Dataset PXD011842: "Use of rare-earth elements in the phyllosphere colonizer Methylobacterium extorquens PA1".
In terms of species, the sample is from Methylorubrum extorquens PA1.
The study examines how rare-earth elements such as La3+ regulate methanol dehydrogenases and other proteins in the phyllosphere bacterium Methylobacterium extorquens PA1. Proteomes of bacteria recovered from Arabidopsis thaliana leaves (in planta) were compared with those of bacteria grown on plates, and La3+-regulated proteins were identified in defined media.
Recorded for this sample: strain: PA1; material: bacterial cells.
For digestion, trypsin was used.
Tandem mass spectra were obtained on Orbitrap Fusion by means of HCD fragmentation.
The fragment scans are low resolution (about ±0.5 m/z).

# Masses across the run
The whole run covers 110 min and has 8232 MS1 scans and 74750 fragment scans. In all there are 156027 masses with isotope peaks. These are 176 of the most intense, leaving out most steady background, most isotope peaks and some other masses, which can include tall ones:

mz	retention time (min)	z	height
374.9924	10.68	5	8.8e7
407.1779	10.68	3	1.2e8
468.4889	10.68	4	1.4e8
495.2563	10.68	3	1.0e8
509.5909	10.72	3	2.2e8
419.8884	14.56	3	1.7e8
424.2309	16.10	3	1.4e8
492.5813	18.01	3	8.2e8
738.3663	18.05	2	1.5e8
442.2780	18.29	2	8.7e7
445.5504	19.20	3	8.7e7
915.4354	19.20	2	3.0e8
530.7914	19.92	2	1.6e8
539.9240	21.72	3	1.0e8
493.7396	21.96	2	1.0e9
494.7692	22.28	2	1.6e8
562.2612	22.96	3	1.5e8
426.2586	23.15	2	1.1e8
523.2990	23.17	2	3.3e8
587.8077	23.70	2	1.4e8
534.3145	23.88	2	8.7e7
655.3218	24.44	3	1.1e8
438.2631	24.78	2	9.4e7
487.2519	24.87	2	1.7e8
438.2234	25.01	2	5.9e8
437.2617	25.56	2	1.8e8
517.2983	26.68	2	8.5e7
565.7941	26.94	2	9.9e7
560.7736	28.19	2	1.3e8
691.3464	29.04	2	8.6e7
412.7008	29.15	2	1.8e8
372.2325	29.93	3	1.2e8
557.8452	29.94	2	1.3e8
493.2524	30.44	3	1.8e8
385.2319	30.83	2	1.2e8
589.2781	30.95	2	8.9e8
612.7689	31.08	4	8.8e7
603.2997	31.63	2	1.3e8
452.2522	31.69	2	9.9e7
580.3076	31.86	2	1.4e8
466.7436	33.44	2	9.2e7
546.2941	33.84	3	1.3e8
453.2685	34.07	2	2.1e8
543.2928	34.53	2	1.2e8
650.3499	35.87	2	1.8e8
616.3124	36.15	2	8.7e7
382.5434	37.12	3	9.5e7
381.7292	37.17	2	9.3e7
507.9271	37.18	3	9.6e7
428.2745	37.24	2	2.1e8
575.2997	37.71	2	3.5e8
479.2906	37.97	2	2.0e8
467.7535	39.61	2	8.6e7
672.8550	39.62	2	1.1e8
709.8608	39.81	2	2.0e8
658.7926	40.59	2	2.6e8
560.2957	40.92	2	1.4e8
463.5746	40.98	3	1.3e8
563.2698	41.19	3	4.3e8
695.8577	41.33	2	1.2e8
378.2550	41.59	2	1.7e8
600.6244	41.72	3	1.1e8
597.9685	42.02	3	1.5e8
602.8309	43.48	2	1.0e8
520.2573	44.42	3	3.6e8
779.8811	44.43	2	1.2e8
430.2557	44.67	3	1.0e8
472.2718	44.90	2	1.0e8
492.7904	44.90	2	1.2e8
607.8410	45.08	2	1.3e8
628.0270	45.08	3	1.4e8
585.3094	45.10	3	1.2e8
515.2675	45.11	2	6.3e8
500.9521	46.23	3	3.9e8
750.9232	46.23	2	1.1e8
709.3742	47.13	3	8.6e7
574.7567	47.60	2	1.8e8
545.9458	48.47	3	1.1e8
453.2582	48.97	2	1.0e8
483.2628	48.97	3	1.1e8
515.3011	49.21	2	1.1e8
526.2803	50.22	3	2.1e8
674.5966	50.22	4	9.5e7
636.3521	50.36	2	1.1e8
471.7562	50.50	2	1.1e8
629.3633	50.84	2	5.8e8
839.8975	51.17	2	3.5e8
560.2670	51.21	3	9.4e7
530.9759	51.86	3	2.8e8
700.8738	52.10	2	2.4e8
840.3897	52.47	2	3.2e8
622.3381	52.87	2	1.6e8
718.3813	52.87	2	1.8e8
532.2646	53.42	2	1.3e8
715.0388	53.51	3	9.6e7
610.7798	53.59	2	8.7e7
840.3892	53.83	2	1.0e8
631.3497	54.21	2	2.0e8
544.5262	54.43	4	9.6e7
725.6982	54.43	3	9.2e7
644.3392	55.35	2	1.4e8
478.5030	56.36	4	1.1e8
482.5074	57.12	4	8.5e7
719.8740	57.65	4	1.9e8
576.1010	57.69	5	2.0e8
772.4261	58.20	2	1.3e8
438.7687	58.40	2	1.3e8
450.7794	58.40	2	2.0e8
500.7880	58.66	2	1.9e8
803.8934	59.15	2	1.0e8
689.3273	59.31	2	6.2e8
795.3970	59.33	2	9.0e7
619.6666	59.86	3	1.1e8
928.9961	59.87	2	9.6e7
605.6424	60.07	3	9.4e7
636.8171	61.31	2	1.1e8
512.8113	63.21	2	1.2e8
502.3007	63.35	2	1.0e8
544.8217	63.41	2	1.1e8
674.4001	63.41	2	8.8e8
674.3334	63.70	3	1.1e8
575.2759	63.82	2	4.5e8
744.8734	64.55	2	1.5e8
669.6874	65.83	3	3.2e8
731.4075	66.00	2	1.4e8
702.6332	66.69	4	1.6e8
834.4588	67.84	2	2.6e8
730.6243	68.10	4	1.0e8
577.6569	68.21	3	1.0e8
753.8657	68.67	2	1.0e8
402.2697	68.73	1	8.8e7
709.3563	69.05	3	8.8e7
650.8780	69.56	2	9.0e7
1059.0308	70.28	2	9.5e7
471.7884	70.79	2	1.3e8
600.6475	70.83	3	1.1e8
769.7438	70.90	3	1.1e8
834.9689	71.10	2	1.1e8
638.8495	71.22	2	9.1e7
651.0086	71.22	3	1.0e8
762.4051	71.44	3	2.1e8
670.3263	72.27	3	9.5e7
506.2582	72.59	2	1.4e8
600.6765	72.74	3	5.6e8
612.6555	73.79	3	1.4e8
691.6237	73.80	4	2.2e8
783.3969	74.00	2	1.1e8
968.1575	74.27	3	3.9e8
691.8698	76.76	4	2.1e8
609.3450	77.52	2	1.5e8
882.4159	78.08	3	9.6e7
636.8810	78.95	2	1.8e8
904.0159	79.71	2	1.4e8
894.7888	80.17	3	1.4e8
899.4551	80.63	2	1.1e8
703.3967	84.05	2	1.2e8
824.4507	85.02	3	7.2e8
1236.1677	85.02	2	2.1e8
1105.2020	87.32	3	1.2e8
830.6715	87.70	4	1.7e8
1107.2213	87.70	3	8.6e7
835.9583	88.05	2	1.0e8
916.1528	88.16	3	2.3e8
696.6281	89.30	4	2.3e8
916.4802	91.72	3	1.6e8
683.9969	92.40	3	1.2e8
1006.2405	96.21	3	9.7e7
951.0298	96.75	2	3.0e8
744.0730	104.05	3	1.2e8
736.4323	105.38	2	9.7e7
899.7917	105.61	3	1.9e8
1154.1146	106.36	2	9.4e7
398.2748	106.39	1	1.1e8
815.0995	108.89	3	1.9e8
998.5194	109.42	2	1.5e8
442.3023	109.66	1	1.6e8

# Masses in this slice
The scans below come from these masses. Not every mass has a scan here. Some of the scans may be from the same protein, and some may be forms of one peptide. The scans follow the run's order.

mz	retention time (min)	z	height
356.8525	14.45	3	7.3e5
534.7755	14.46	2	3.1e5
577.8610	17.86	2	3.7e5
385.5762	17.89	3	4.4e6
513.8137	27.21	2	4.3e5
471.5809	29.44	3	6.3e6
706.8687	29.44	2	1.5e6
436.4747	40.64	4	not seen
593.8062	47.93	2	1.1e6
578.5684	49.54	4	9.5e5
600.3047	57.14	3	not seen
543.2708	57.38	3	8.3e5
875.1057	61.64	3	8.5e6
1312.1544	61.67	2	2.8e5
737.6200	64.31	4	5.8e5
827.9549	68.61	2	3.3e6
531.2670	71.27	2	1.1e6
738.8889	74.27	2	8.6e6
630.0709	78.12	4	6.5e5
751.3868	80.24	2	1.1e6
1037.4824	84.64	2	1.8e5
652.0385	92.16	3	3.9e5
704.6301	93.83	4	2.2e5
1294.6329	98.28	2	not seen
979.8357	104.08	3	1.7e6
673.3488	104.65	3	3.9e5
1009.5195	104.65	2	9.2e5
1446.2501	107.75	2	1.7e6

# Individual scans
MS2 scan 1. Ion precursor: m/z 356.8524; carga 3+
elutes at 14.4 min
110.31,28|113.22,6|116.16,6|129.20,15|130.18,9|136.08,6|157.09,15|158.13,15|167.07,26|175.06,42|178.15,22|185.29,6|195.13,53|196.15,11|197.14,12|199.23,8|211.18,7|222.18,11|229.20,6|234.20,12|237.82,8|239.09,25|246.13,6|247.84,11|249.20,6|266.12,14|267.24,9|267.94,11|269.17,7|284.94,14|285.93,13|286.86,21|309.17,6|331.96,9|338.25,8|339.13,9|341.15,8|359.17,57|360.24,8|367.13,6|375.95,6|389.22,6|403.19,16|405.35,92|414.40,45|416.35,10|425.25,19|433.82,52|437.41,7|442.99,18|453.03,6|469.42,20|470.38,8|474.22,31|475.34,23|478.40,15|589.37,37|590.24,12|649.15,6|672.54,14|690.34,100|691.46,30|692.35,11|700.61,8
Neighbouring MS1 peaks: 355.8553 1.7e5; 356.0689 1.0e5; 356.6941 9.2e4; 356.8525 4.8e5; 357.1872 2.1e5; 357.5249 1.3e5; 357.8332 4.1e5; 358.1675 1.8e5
Marked peaks: a2+ or y1-H2O+ at 157.09, b2-H2O+ at 167.07, y1+ at 175.06, y4++ at 237.82, y2+ at 246.13, y3-H2O+ at 341.15, y3+ at 359.17, y3+ iso1 at 360.24, b8-H2O++ at 403.19, y7++ at 414.40, y8++ at 442.99, y4+ at 474.22, y9++ at 478.40, y5+ at 589.37, y5+ iso1 at 590.24, y6+ at 690.34, y6+ iso1 at 691.46
Suggested sequence: LAGHTDDLAR
Est. probability: 0.99
From: Hsp70 family protein (KEC54_01130, A0AAX3WI03, Methylorubrum extorquens)

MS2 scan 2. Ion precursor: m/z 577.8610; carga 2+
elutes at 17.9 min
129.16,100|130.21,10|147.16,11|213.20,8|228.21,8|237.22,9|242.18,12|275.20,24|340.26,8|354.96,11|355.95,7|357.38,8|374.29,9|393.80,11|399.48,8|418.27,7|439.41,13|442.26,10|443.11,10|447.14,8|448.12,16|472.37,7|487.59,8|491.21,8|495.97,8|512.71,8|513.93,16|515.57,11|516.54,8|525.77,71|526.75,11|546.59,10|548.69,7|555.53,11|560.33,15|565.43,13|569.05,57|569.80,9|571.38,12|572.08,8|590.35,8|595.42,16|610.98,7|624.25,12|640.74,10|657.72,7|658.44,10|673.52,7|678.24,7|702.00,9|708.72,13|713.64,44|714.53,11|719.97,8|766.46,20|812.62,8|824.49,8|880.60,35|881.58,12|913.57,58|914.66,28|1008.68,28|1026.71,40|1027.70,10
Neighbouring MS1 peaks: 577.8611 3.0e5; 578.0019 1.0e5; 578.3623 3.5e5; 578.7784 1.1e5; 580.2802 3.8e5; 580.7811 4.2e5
Marked peaks: y1-H2O+ at 129.16, y1+ at 147.16, b2+ at 242.18, y2+ at 275.20, y3+ at 374.29, b4+ at 442.26, y9++ at 513.93, p-H2O++ at 569.05, y6+ at 713.64, y6+ iso1 at 714.53, y7-H2O+ at 824.49, b8+ at 880.60, b8+ iso1 at 881.58, y8+ at 913.57, y8+ iso1 at 914.66, b9+ at 1008.68, y9+ at 1026.71, y9+ iso1 at 1027.70
Suggested sequence: KLAEPELVKK
Est. probability: 0.99
From: CarD family transcriptional regulator (BK022_12415, A0A1S1P0B5, Methylorubrum extorquens)

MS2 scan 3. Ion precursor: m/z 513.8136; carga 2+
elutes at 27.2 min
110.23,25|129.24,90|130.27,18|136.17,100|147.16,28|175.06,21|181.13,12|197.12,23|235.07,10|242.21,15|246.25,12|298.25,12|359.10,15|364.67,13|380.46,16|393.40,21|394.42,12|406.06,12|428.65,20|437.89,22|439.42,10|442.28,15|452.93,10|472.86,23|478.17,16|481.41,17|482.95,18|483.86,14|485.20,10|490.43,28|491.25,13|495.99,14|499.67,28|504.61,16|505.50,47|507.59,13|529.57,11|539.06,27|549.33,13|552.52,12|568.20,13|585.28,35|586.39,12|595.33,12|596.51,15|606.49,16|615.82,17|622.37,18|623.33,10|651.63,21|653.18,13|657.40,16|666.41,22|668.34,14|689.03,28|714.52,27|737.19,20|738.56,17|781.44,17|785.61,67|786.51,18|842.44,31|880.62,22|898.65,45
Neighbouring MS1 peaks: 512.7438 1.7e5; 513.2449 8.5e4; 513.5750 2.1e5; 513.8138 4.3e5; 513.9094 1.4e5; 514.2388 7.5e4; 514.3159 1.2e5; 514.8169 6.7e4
Compared with scan 2, the neutral mass is about 128.09 Da lighter. The peaks in common include scan 2's b2+, b4+, b8+ and y1+. Shifted by that mass: scan 2's y3+ to 246.25 (y2+ here), y6+ to 585.28 (y5+ here), y8+ to 785.61 (y7+ here), y9+ to 898.65 (y8+ here).
Marked peaks: y1-H2O+ at 129.24, y1+ at 147.16, b2+ at 242.21, y2+ at 246.25, y7++ at 393.40, b4+ at 442.28, y5+ at 585.28, y5+ iso1 at 586.39, y6+ at 714.52, y7+ at 785.61, y7+ iso1 at 786.51, b8+ at 880.62, y8+ at 898.65
Suggested sequence: KLAEPELVK
Est. probability: 0.99
From: CarD family transcriptional regulator (BK022_12415, A0A1S1P0B5, Methylorubrum extorquens)

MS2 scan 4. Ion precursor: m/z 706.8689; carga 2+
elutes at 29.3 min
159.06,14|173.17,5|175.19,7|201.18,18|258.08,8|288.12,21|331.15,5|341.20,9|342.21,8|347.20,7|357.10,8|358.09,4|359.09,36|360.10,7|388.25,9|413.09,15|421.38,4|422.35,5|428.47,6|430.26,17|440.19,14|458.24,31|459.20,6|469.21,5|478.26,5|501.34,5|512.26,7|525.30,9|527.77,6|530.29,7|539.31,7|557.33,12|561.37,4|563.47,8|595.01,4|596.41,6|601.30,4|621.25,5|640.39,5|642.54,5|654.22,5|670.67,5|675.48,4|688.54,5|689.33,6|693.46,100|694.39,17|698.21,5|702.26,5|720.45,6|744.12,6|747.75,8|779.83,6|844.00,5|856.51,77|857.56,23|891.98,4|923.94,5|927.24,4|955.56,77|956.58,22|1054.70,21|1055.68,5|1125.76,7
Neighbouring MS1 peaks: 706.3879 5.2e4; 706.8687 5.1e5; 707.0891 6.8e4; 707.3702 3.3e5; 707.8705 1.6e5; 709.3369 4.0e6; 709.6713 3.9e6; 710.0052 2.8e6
Marked peaks: b2+ at 159.06, y1+ at 175.19, b3+ at 288.12, b4-H2O+ at 341.20, y7++ at 347.20, b4+ at 359.09, b4+ iso1 at 360.10, y4+ at 388.25, a5+ at 430.26, b5-H2O+ at 440.19, b5+ at 458.24, b5+ iso1 at 459.20, y9++ at 478.26, y5+ at 525.30, y10++ at 527.77, b6-H2O+ at 539.31, b6+ at 557.33, y11++ at 563.47, y6+ at 596.41, y7+ at 693.46, y7+ iso1 at 694.39, b7+ at 720.45, y8+ at 856.51, y8+ iso1 at 857.56, y9+ at 955.56, y9+ iso1 at 956.58, y10+ at 1054.70, y10+ iso1 at 1055.68, y11+ at 1125.76
Suggested sequence: TGEAVVYPAHGVGR
Est. probability: 0.99
From: CarD family transcriptional regulator (BK022_12415, A0A1S1P0B5, Methylorubrum extorquens)

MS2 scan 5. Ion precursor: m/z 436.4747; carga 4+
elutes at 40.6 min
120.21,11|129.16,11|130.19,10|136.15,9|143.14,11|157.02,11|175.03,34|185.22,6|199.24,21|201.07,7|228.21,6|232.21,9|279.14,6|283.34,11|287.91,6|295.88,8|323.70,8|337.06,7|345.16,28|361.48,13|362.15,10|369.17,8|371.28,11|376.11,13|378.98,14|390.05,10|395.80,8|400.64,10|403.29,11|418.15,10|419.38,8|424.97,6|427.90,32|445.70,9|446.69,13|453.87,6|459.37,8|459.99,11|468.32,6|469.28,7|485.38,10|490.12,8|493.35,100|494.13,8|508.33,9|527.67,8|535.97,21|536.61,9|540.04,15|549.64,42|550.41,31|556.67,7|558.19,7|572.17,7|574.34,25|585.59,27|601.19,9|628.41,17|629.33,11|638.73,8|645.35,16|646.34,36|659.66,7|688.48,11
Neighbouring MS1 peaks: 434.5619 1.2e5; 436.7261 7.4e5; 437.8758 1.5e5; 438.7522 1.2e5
Marked peaks: a1+ at 129.16, y1+ at 175.03, b3++ at 201.07, y3+ at 345.16, b8++ at 493.35, b9++ at 549.64, y10++ at 558.19, y5+ at 574.34, y6+ at 645.35
Suggested sequence: RDERAEDILANDGIR
Est. probability: 0.99
From: Hsp70 family protein (KEC54_01130, A0AAX3WI03, Methylorubrum extorquens)

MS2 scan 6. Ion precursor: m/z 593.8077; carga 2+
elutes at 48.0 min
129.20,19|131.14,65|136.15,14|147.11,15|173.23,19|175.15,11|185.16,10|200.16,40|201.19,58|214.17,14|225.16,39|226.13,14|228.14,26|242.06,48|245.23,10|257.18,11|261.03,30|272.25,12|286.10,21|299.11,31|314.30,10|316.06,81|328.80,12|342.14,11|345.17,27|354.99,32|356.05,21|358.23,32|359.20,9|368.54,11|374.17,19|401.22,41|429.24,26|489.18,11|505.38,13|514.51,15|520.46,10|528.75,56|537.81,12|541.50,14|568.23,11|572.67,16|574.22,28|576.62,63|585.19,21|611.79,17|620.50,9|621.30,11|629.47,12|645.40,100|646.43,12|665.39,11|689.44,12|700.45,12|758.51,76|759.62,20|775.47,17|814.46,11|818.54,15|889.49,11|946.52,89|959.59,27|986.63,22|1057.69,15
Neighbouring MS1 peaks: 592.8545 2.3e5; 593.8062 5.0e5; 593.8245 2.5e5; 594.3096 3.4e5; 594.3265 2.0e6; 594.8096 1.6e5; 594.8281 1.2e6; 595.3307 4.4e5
Against scan 5, this peptide measures about 556.27 Da lighter. Recurring here: that scan's y1+, y3+, y5+ and y6+.
Marked peaks: a2+ at 173.23, y1+ at 175.15, b2+ at 201.19, b3+ at 316.06, y3+ at 345.17, a4+ at 401.22, b4+ at 429.24, y5+ at 574.22, p-H2O++ at 585.19, y6+ at 645.40, y6+ iso1 at 646.43, y7+ at 758.51, y7+ iso1 at 759.62, y9+ at 986.63
Suggested sequence: AEDILANDGIR
Est. probability: 0.99
From: Hsp70 family protein (KEC54_01130, A0AAX3WI03, Methylorubrum extorquens)

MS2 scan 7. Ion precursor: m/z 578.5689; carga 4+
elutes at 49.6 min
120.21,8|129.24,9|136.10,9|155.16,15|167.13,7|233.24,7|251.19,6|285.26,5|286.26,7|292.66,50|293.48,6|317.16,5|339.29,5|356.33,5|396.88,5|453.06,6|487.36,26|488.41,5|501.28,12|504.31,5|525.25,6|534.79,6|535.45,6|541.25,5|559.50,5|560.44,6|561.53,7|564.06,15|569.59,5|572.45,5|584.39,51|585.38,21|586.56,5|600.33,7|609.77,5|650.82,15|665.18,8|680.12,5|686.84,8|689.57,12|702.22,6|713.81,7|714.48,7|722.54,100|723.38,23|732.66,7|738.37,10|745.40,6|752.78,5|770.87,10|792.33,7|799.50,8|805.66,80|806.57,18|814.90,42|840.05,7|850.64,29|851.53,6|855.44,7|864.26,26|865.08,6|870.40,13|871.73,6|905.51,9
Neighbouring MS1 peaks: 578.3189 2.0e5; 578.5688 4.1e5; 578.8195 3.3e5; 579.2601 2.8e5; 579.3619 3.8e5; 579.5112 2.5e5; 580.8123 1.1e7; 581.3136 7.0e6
Marked peaks: -
Suggested sequence: no peptide assigned

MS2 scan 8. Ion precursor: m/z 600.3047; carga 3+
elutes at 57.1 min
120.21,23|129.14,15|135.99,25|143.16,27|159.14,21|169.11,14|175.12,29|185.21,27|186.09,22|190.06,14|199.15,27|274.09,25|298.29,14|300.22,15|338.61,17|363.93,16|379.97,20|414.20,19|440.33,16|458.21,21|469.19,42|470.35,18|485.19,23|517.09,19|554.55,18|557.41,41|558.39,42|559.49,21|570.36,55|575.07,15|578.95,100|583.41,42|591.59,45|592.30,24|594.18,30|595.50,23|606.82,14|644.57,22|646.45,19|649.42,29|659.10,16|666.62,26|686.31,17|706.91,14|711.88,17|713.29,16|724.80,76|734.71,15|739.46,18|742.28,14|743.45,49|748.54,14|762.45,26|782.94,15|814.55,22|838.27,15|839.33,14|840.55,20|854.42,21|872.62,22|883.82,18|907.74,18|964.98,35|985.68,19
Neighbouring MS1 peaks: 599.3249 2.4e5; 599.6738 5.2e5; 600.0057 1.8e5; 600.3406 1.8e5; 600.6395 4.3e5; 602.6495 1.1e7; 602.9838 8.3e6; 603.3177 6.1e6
Marked peaks: b2-NH3+ at 169.11, y1+ at 175.12, y10++ at 594.18, y12++ at 686.31, b14++ at 739.46, b7+ at 742.28, y13++ at 743.45
Suggested sequence: QGKDALEAAQHATRM[+15.9949]R
Est. probability: 0.60
Lower-ranked matches: TGRVRC[+57.0215]PSTQPGTPER (prob. 0.10)
From: Efflux pump membrane transporter (Mchl_4263, B7L1B7, Methylorubrum extorquens), if the peptide is right

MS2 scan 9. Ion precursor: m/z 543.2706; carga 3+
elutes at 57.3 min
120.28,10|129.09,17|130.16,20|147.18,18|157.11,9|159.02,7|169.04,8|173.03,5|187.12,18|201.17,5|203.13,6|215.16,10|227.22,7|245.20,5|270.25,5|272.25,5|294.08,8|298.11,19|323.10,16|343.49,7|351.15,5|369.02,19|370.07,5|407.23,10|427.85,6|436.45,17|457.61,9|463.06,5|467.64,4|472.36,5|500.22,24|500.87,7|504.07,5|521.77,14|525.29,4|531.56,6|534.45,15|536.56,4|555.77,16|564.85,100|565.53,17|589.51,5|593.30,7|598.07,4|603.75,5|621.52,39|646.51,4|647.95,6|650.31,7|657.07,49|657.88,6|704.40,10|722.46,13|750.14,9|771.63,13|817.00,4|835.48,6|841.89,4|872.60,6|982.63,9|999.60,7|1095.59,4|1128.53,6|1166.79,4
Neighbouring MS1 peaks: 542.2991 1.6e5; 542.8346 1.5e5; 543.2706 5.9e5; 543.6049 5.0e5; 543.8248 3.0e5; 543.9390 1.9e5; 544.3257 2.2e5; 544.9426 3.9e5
Marked peaks: imm(F) at 120.28, y1-H2O+ at 129.09, y1-NH3+ at 130.16, y1+ at 147.18, a2+ at 159.02, b2-H2O+ at 169.04, b2+ at 187.12, y2+ at 294.08, b3-H2O+ at 298.11, b4-H2O+ at 369.02, b4-H2O+ iso1 at 370.07, y3+ at 407.23, b5+ or y8++ at 500.22, y9-H2O++ at 555.77, y9++ at 564.85, y10++ at 621.52, y11++ at 657.07, y13++ at 750.14, y8+ at 999.60, y9+ at 1128.53
Suggested sequence: EGEAIEAYRSDLFK
Est. probability: 0.99
From: HAD family hydrolase (KEC54_22460, A0AAX3WCC0, Methylorubrum extorquens)

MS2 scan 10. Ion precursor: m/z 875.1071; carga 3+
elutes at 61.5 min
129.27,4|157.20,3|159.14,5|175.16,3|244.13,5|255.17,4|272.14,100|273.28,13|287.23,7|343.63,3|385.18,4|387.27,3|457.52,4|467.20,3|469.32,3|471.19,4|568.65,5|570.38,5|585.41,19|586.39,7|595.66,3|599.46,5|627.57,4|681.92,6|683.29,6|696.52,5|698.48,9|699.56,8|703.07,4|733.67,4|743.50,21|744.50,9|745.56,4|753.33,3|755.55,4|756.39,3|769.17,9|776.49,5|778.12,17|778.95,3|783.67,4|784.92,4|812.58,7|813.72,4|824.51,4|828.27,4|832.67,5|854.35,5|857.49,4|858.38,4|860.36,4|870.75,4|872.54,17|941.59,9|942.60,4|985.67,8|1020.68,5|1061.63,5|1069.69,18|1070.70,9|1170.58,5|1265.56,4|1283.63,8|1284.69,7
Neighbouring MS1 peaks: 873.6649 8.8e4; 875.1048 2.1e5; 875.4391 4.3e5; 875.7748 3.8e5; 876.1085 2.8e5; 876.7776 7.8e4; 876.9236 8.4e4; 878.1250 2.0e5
Marked peaks: y1-H2O+ at 157.20, imm(W) at 159.14, y1+ at 175.16, y2+ at 272.14, y3+ at 387.27, y5+ at 585.41, y5+ iso1 at 586.39, b5+ at 599.46, b6+ at 698.48, y7+ at 743.50, y7+ iso1 at 744.50, b7+ at 755.55, y16-H2O++ at 769.17, y16++ at 778.12, y8+ at 872.54, b8+ at 941.59, b8+ iso1 at 942.60, y9+ at 985.67, b9+ at 1069.69, b9+ iso1 at 1070.70
Suggested sequence: KIEEVVGWQPGTEGGALEGTPTDPR
Est. probability: 0.99
From: 4a-hydroxytetrahydrobiopterin dehydratase (BK022_03775, A0A1S1PAU0, Methylorubrum extorquens)

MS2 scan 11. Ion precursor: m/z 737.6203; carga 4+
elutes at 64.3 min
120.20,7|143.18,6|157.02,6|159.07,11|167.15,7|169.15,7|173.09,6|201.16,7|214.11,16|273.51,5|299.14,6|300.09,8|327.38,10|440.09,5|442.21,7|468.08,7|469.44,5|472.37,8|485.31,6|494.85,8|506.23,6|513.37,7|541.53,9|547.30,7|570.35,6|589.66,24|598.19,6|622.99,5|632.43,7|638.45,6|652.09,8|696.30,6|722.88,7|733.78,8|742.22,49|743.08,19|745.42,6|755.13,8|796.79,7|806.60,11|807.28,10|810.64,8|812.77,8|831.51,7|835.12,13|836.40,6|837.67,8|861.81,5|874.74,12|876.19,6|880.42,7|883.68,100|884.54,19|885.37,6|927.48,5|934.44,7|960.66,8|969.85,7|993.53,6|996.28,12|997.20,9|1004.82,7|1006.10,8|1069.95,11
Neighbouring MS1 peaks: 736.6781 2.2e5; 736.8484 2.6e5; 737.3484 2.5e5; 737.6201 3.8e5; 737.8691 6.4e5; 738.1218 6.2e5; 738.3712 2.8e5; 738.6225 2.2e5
Marked peaks: -
Suggested sequence: unassigned

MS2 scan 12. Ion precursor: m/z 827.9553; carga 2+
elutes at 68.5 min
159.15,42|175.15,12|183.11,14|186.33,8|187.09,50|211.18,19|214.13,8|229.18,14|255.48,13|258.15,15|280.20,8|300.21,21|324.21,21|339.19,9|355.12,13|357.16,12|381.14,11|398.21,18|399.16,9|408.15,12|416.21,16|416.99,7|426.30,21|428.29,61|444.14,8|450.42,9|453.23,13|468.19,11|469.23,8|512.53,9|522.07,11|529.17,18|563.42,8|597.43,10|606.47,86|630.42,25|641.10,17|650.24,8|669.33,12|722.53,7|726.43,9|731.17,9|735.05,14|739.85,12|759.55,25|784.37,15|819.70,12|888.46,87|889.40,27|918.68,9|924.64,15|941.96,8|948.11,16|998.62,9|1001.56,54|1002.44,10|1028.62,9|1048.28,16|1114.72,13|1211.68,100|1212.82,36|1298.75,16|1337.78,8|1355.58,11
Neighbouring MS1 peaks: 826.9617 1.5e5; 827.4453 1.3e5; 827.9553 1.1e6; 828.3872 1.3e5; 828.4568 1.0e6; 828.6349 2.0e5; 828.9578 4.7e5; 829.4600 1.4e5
Marked peaks: a2+ at 159.15, y1+ at 175.15, b2+ at 187.09, y2-H2O+ at 214.13, b3+ at 300.21, b4-H2O+ at 339.19, b4+ at 357.16, a5+ at 416.21, b5-H2O+ at 426.30, y4+ at 428.29, b5+ at 444.14, y11++ at 606.47, y6+ at 630.42, y12++ at 650.24, y14++ at 735.05, y7+ at 759.55, y15++ at 784.37, y8+ at 888.46, y8+ iso1 at 889.40, y9+ at 1001.56, y9+ iso1 at 1002.44, y10+ at 1114.72, y11+ at 1211.68, y11+ iso1 at 1212.82, y12+ at 1298.75, y13-H2O+ at 1337.78
Suggested sequence: SVLGSPLIEETTPVGR
Est. probability: 0.99
From: Hsp70 family protein (KEC54_01130, A0AAX3WI03, Methylorubrum extorquens)

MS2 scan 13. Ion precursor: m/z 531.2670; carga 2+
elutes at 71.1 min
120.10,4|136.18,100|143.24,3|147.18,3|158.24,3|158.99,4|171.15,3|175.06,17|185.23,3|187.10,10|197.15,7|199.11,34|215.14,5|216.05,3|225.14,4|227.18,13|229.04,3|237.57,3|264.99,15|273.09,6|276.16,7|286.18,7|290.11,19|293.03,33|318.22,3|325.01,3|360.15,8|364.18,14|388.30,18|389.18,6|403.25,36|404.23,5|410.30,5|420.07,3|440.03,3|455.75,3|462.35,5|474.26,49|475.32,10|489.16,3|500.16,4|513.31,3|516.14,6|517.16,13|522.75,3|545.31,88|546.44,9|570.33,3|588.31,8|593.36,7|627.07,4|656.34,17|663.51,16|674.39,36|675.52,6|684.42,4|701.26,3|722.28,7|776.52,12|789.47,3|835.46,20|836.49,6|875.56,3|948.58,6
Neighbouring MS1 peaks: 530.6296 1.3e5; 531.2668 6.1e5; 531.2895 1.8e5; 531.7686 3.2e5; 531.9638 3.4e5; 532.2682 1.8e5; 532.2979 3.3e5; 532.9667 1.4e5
Marked peaks: imm(Y) at 136.18, y1+ at 175.06, a2+ at 197.15, b2+ at 225.14, y2+ at 290.11, a3+ at 360.15, b3+ at 388.30, b3+ iso1 at 389.18, y3+ at 403.25, y3+ iso1 at 404.23, y4+ at 474.26, y4+ iso1 at 475.32, b4-NH3+ at 500.16, b4+ at 517.16, y5+ at 545.31, y5+ iso1 at 546.44, b5-H2O+ at 570.33, b5+ at 588.31, y6-H2O+ at 656.34, y6+ at 674.39, y6+ iso1 at 675.52
Suggested sequence: [-17.0265]-QLYEAALDR
Est. probability: 0.99
From: CarD family transcriptional regulator (BK022_12415, A0A1S1P0B5, Methylorubrum extorquens)

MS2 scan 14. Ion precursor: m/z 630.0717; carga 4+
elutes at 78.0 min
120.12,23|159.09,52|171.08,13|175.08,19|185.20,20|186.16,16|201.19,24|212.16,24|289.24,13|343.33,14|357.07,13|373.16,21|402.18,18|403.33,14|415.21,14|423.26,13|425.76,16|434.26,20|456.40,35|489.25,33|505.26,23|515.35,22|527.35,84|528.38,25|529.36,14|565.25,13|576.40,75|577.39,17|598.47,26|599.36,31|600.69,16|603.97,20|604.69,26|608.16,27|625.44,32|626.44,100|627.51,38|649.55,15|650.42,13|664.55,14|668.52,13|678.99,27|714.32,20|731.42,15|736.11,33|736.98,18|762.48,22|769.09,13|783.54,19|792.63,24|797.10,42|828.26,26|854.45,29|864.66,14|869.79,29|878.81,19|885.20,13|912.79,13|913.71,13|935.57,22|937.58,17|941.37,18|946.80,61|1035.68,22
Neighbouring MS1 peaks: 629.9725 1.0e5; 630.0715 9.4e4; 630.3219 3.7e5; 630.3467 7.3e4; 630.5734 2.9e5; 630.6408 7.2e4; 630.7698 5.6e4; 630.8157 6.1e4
Marked peaks: imm(F) at 120.12, imm(W) at 159.09, y1+ at 175.08, y2+ at 289.24, b3+ at 343.33, y3+ at 402.18, y11+++ at 434.26, b4+ at 456.40, y4+ at 489.25, b5+ at 527.35, b5+ iso1 at 528.38, y5+ at 576.40, y5+ iso1 at 577.39, a6+ at 598.47, y15+++ at 599.36, b6+ at 626.44, b6+ iso1 at 627.51, b13++ at 736.11, y6+ at 762.48, b14-H2O++ at 783.54, b14++ at 792.63, b15++ at 828.26, b16++ at 878.81, y16++ at 946.80
Suggested sequence: RADLAVPNAYFHDLATWSSINR
Est. probability: 0.99
From: Hsp70 family protein (KEC54_01130, A0AAX3WI03, Methylorubrum extorquens)

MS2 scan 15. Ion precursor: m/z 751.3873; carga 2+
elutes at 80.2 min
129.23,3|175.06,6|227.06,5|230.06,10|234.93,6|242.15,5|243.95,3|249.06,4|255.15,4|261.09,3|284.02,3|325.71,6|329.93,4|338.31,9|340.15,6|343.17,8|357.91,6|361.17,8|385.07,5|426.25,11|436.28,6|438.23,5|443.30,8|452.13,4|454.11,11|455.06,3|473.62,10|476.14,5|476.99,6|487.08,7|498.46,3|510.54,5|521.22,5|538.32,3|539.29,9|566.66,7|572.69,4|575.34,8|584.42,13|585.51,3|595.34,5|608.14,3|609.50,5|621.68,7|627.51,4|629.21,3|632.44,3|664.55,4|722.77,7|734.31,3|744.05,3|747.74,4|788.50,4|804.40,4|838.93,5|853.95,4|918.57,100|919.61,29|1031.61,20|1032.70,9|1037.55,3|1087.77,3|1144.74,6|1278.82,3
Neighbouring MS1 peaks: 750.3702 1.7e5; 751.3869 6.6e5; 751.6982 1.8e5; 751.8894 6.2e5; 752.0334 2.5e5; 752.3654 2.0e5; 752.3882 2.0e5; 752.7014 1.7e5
Marked peaks: y1+ at 175.06, b3+ at 230.06, b4-H2O+ at 340.15, y3-H2O+ at 343.17, y3+ at 361.17, a5+ at 443.30, b5-NH3+ at 454.11, b5-NH3+ iso1 at 455.06, y4+ at 476.14, y5+ at 575.34, b6+ at 584.42, b6+ iso1 at 585.51, y7-NH3+ at 804.40, y8+ at 918.57, y8+ iso1 at 919.61, y9+ at 1031.61, y9+ iso1 at 1032.70, y10+ at 1144.74
Suggested sequence: GGDQLLPVFVDADR
Est. probability: 0.99
From: HAD family hydrolase (KEC54_22460, A0AAX3WCC0, Methylorubrum extorquens)

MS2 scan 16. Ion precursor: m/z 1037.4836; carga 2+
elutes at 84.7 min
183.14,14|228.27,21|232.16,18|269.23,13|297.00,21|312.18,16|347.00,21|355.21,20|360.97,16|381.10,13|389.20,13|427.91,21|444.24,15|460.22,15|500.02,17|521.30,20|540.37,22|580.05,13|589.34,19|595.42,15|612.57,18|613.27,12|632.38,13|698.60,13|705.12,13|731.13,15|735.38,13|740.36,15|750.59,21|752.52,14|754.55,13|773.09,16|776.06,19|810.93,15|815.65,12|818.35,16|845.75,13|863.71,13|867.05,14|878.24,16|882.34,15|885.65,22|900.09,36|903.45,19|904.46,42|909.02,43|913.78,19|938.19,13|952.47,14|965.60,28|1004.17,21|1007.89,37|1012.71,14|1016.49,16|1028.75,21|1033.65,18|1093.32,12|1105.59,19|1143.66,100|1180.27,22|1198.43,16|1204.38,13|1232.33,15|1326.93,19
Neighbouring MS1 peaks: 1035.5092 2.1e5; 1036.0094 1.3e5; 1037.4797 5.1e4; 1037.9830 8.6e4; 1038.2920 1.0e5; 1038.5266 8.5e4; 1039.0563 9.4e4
Marked peaks: b2+ at 232.16, b3+ at 347.00, b4+ at 460.22, y5+ at 589.34, b6+ at 632.38, b8+ at 818.35, a9+ at 903.45, y8+ at 904.46, p-H2O++ at 1028.75, y11+ at 1143.66
Suggested sequence: AC[+57.0215]DLGDADIPAAPFADLGER
Est. probability: 0.99
From: Uncharacterized protein (BK022_07605, A0A1S1P2C4, Methylorubrum extorquens)

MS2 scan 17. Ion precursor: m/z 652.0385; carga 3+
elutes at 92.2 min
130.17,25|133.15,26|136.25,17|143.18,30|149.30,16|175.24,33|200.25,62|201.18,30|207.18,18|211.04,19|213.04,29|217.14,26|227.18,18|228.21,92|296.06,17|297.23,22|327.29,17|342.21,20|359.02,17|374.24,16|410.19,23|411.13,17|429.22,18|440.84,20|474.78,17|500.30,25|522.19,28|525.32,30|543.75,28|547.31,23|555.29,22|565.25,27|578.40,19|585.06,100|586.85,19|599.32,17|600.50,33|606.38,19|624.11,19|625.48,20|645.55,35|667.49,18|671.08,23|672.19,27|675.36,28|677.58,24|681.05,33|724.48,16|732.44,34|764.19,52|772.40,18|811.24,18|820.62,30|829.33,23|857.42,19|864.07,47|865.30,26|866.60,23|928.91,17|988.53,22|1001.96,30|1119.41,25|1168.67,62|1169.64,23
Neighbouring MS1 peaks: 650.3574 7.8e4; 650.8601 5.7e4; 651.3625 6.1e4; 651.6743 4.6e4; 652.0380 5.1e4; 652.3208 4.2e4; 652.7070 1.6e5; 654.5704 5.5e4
Marked peaks: y1+ at 175.24, a2+ at 200.25, b2-NH3+ at 211.04, b2+ at 228.21, b3-H2O+ at 297.23, b4-H2O+ at 410.19, b11++ at 555.29, y11++ at 585.06, y6+ at 675.36, y15++ at 764.19, y16++ at 820.62, y17++ at 864.07, y11+ at 1168.67, y11+ iso1 at 1169.64
Suggested sequence: NLSLGAVMPLLGLGSPMKR
Est. probability: 0.85
From: Hsp70 family protein (KEC54_01130, A0AAX3WI03, Methylorubrum extorquens)

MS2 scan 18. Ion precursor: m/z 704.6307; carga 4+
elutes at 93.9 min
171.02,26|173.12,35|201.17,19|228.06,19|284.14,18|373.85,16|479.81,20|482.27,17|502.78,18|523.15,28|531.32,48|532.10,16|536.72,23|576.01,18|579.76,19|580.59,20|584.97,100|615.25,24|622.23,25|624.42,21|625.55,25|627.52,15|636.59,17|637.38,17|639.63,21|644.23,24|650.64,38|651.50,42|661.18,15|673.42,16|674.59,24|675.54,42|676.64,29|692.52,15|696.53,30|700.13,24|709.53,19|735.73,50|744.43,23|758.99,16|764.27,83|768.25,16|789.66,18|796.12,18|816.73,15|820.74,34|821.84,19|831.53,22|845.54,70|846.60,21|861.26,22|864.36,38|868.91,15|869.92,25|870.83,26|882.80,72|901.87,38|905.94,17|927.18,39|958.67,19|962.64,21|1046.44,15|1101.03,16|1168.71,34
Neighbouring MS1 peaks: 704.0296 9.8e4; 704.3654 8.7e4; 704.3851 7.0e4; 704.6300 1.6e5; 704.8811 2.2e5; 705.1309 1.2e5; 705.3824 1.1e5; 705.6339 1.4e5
Against scan 17, the neutral mass is about 861.40 Da heavier. Shared peaks include scan 17's y6+, y11+, y11++, y15++, y16++ and y17++.
Marked peaks: b2+ at 171.02, b3+ at 228.06, y9++ or b9-H2O++ at 479.81, y4+ at 531.32, y11++ at 584.97, y12++ at 650.64, y6+ at 675.54, b14++ at 709.53, y14++ at 735.73, b15++ at 758.99, y15++ at 764.27, y16++ at 820.74, y8+ at 845.54, y8+ iso1 at 846.60, y17++ at 864.36, y25+++ at 882.80, y26+++ at 901.87, y9+ at 958.67, y11+ at 1168.71
Suggested sequence: IGGTDFDRNLSLGAVMPLLGLGSPMKR
Est. probability: 0.99
From: Hsp70 family protein (KEC54_01130, A0AAX3WI03, Methylorubrum extorquens)

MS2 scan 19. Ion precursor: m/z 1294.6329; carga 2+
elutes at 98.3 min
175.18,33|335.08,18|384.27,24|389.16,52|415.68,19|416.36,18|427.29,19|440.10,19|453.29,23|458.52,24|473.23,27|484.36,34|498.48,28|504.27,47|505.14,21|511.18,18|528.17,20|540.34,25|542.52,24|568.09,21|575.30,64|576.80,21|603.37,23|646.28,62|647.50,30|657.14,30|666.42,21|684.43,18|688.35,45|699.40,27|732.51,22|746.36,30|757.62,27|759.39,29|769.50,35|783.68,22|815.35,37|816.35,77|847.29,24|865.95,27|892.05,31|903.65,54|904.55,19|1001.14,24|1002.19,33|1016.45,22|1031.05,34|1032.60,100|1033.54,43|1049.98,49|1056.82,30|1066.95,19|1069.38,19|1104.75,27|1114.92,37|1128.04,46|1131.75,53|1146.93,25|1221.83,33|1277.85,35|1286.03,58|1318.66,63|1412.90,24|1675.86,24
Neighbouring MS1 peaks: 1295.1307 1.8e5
Marked peaks: y1+ at 175.18, y3+ at 389.16, b5-H2O+ at 440.10, y4+ at 504.27, y4+ iso1 at 505.14, b6-H2O+ at 511.18, y5+ at 575.30, y6+ at 646.28, b8+ at 657.14, y7+ at 759.39, b10+ at 815.35, y8+ at 816.35, y9+ at 903.65, y9+ iso1 at 904.55, y19++ at 1002.19, y10+ at 1032.60, y10+ iso1 at 1033.54, y11+ at 1131.75, p-H2O++ at 1286.03
Suggested sequence: IAASDAGAGTVDLEWVESGLAADVDR
Est. probability: 0.99
From: Hsp70 family protein (KEC54_01130, A0AAX3WI03, Methylorubrum extorquens)

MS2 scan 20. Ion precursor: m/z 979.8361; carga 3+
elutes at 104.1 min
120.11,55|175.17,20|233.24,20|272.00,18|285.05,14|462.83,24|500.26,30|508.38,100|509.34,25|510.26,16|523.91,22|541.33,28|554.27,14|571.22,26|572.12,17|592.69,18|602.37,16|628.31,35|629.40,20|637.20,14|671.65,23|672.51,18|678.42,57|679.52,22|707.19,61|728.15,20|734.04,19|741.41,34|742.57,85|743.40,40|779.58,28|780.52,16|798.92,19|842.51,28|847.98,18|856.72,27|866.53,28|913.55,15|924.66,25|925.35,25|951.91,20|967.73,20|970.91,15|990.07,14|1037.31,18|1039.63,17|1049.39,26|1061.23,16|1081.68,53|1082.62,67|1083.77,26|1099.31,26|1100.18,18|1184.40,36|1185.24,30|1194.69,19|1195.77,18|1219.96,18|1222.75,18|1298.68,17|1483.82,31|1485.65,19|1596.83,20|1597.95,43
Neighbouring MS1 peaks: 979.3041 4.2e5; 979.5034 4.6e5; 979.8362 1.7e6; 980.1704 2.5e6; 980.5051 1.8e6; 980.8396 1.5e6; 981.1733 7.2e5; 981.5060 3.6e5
Marked peaks: imm(F) at 120.11, y1+ at 175.17, b4+ at 500.26, y4+ at 508.38, y4+ iso1 at 509.34, y11++ at 541.33, b5-NH3+ at 554.27, b5+ at 571.22, b6+ at 628.31, y13++ at 671.65, y6+ at 678.42, y6+ iso1 at 679.52, b13++ at 707.19, y14++ at 728.15, b7+ at 741.41, b14++ at 742.57, y7+ at 779.58, y7+ iso1 at 780.52, b15++ at 798.92, b8+ at 842.51, y8+ at 866.53, b9+ at 913.55, y20-H2O++ at 1039.63, y11+ at 1081.68, y21++ at 1099.31, y23++ at 1184.40, y12+ at 1194.69, y12+ iso1 at 1195.77, y24++ at 1219.96, b14+ at 1483.82, b15+ at 1596.83
Suggested sequence: C[+57.0215]LDQ[-17.0265]AGLTADRIDALFLTGGSTGLPHVR
Est. probability: 0.70
From: Hsp70 family protein (KEC54_01130, A0AAX3WI03, Methylorubrum extorquens), if the peptide is right

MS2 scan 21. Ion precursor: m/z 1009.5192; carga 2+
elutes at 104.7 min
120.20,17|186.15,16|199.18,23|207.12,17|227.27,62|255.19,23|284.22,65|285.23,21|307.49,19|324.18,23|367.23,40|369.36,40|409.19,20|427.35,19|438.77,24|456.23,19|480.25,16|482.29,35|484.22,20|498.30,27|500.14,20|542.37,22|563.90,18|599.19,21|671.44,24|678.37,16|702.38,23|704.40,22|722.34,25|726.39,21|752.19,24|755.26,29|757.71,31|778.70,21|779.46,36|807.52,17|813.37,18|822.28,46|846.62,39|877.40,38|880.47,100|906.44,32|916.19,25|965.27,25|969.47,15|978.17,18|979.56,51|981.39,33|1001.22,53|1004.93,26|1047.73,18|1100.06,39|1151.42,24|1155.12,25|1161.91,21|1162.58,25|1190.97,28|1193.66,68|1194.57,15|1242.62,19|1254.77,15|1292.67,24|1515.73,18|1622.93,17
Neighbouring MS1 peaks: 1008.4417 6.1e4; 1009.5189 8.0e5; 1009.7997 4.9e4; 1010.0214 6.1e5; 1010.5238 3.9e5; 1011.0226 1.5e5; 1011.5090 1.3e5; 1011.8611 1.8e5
Marked peaks: a2+ at 199.18, b2+ at 227.27, b3+ at 284.22, a4+ at 369.36, b5+ at 498.30, y6+ at 678.37, b7+ at 726.39, y7+ at 779.46, b8-H2O+ at 807.52, y8+ at 880.47, y9+ at 979.56, y11+ at 1193.66, y11+ iso1 at 1194.57, y12+ at 1292.67
Suggested sequence: ILGITDLVDVVTTSDDADR
Est. probability: 0.99
From: HAD family hydrolase (KEC54_22460, A0AAX3WCC0, Methylorubrum extorquens)

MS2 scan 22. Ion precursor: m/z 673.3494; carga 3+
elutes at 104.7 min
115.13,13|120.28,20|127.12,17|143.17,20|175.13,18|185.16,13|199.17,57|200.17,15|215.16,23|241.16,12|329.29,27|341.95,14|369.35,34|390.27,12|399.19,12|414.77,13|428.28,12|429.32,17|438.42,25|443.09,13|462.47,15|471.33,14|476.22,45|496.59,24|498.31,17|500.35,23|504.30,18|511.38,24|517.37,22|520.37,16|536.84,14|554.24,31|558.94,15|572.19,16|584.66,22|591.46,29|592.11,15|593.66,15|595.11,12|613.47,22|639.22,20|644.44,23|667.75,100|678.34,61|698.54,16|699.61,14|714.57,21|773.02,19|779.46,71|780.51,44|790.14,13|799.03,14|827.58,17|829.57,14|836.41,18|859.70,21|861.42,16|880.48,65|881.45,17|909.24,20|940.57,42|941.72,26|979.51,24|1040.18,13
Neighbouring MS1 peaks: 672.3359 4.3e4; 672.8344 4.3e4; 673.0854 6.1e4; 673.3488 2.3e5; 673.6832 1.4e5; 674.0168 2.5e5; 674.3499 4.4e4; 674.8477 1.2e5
Same neutral mass as scan 21, in a different charge state and at about the same time. Recurring here: scan 21's y6+, y7+, y8+ and y9+.
Marked peaks: y1+ at 175.13, a2+ at 199.17, a4+ at 369.35, y7++ at 390.27, y4+ at 476.22, b10-H2O++ at 511.38, b10++ at 520.37, y5+ at 591.46, b6+ at 613.47, p-H2O+++ at 667.75, y6+ at 678.34, a7+ at 698.54, b14++ at 714.57, y7+ at 779.46, y7+ iso1 at 780.51, b16++ at 829.57, y8+ at 880.48, y8+ iso1 at 881.45, b9+ at 940.57, b9+ iso1 at 941.72, y9+ at 979.51
Suggested sequence: ILGITDLVDVVTTSDDADR
Est. probability: 0.99
From: HAD family hydrolase (KEC54_22460, A0AAX3WCC0, Methylorubrum extorquens)

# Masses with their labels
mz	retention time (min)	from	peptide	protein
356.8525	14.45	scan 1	LAGHTDDLAR	Hsp70 family protein (A0AAX3WI03)
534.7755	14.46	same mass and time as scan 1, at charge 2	LAGHTDDLAR	Hsp70 family protein (A0AAX3WI03)
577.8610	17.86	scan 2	KLAEPELVKK	CarD family transcriptional regulator (A0A1S1P0B5)
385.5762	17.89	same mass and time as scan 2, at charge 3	KLAEPELVKK	CarD family transcriptional regulator (A0A1S1P0B5)
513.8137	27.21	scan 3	KLAEPELVK	CarD family transcriptional regulator (A0A1S1P0B5)
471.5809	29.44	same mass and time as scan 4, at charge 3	TGEAVVYPAHGVGR	CarD family transcriptional regulator (A0A1S1P0B5)
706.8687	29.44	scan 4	TGEAVVYPAHGVGR	CarD family transcriptional regulator (A0A1S1P0B5)
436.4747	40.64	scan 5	RDERAEDILANDGIR	Hsp70 family protein (A0AAX3WI03)
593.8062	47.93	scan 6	AEDILANDGIR	Hsp70 family protein (A0AAX3WI03)
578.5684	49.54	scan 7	no label	-
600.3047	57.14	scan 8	QGKDALEAAQHATRM[+15.9949]R (uncertain)	Efflux pump membrane transporter (B7L1B7), if the peptide is right
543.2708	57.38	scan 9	EGEAIEAYRSDLFK	HAD family hydrolase (A0AAX3WCC0)
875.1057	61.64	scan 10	KIEEVVGWQPGTEGGALEGTPTDPR	4a-hydroxytetrahydrobiopterin dehydratase (A0A1S1PAU0)
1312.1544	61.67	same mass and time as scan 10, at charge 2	KIEEVVGWQPGTEGGALEGTPTDPR	4a-hydroxytetrahydrobiopterin dehydratase (A0A1S1PAU0)
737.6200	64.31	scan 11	no label	-
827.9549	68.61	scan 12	SVLGSPLIEETTPVGR	Hsp70 family protein (A0AAX3WI03)
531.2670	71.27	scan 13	[-17.0265]-QLYEAALDR	CarD family transcriptional regulator (A0A1S1P0B5)
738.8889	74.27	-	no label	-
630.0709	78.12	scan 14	RADLAVPNAYFHDLATWSSINR	Hsp70 family protein (A0AAX3WI03)
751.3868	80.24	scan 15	GGDQLLPVFVDADR	HAD family hydrolase (A0AAX3WCC0)
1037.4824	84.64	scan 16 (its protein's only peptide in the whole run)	AC[+57.0215]DLGDADIPAAPFADLGER	Uncharacterized protein (A0A1S1P2C4) (rests on one peptide)
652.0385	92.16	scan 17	NLSLGAVMPLLGLGSPMKR	Hsp70 family protein (A0AAX3WI03)
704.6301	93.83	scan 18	IGGTDFDRNLSLGAVMPLLGLGSPMKR	Hsp70 family protein (A0AAX3WI03)
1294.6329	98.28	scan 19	IAASDAGAGTVDLEWVESGLAADVDR	Hsp70 family protein (A0AAX3WI03)
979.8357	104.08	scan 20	C[+57.0215]LDQ[-17.0265]AGLTADRIDALFLTGGSTGLPHVR (uncertain)	Hsp70 family protein (A0AAX3WI03), if the peptide is right
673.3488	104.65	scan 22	ILGITDLVDVVTTSDDADR	HAD family hydrolase (A0AAX3WCC0)
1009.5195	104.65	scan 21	ILGITDLVDVVTTSDDADR	HAD family hydrolase (A0AAX3WCC0)
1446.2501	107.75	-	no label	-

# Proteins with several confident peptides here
- Scans 1, 5, 6, 12, 14, 17, 18 and 19: 8 peptides of Hsp70 family protein (KEC54_01130, A0AAX3WI03, Methylorubrum extorquens). These scans cover residues 71-86, 199-261, 308-333 and 336-345 of its 415 residues. Scan 20 may belong here too.
- Scans 2, 3, 4 and 13: 4 peptides of CarD family transcriptional regulator (BK022_12415, A0A1S1P0B5, Methylorubrum extorquens). These scans cover residues 17-30, 72-81 and 138-146 of its 196 residues.
- Scans 9, 15, 21 and 22: 3 peptides of HAD family hydrolase (KEC54_22460, A0AAX3WCC0, Methylorubrum extorquens). These scans cover residues 50-63, 67-80 and 124-142 of its 223 residues.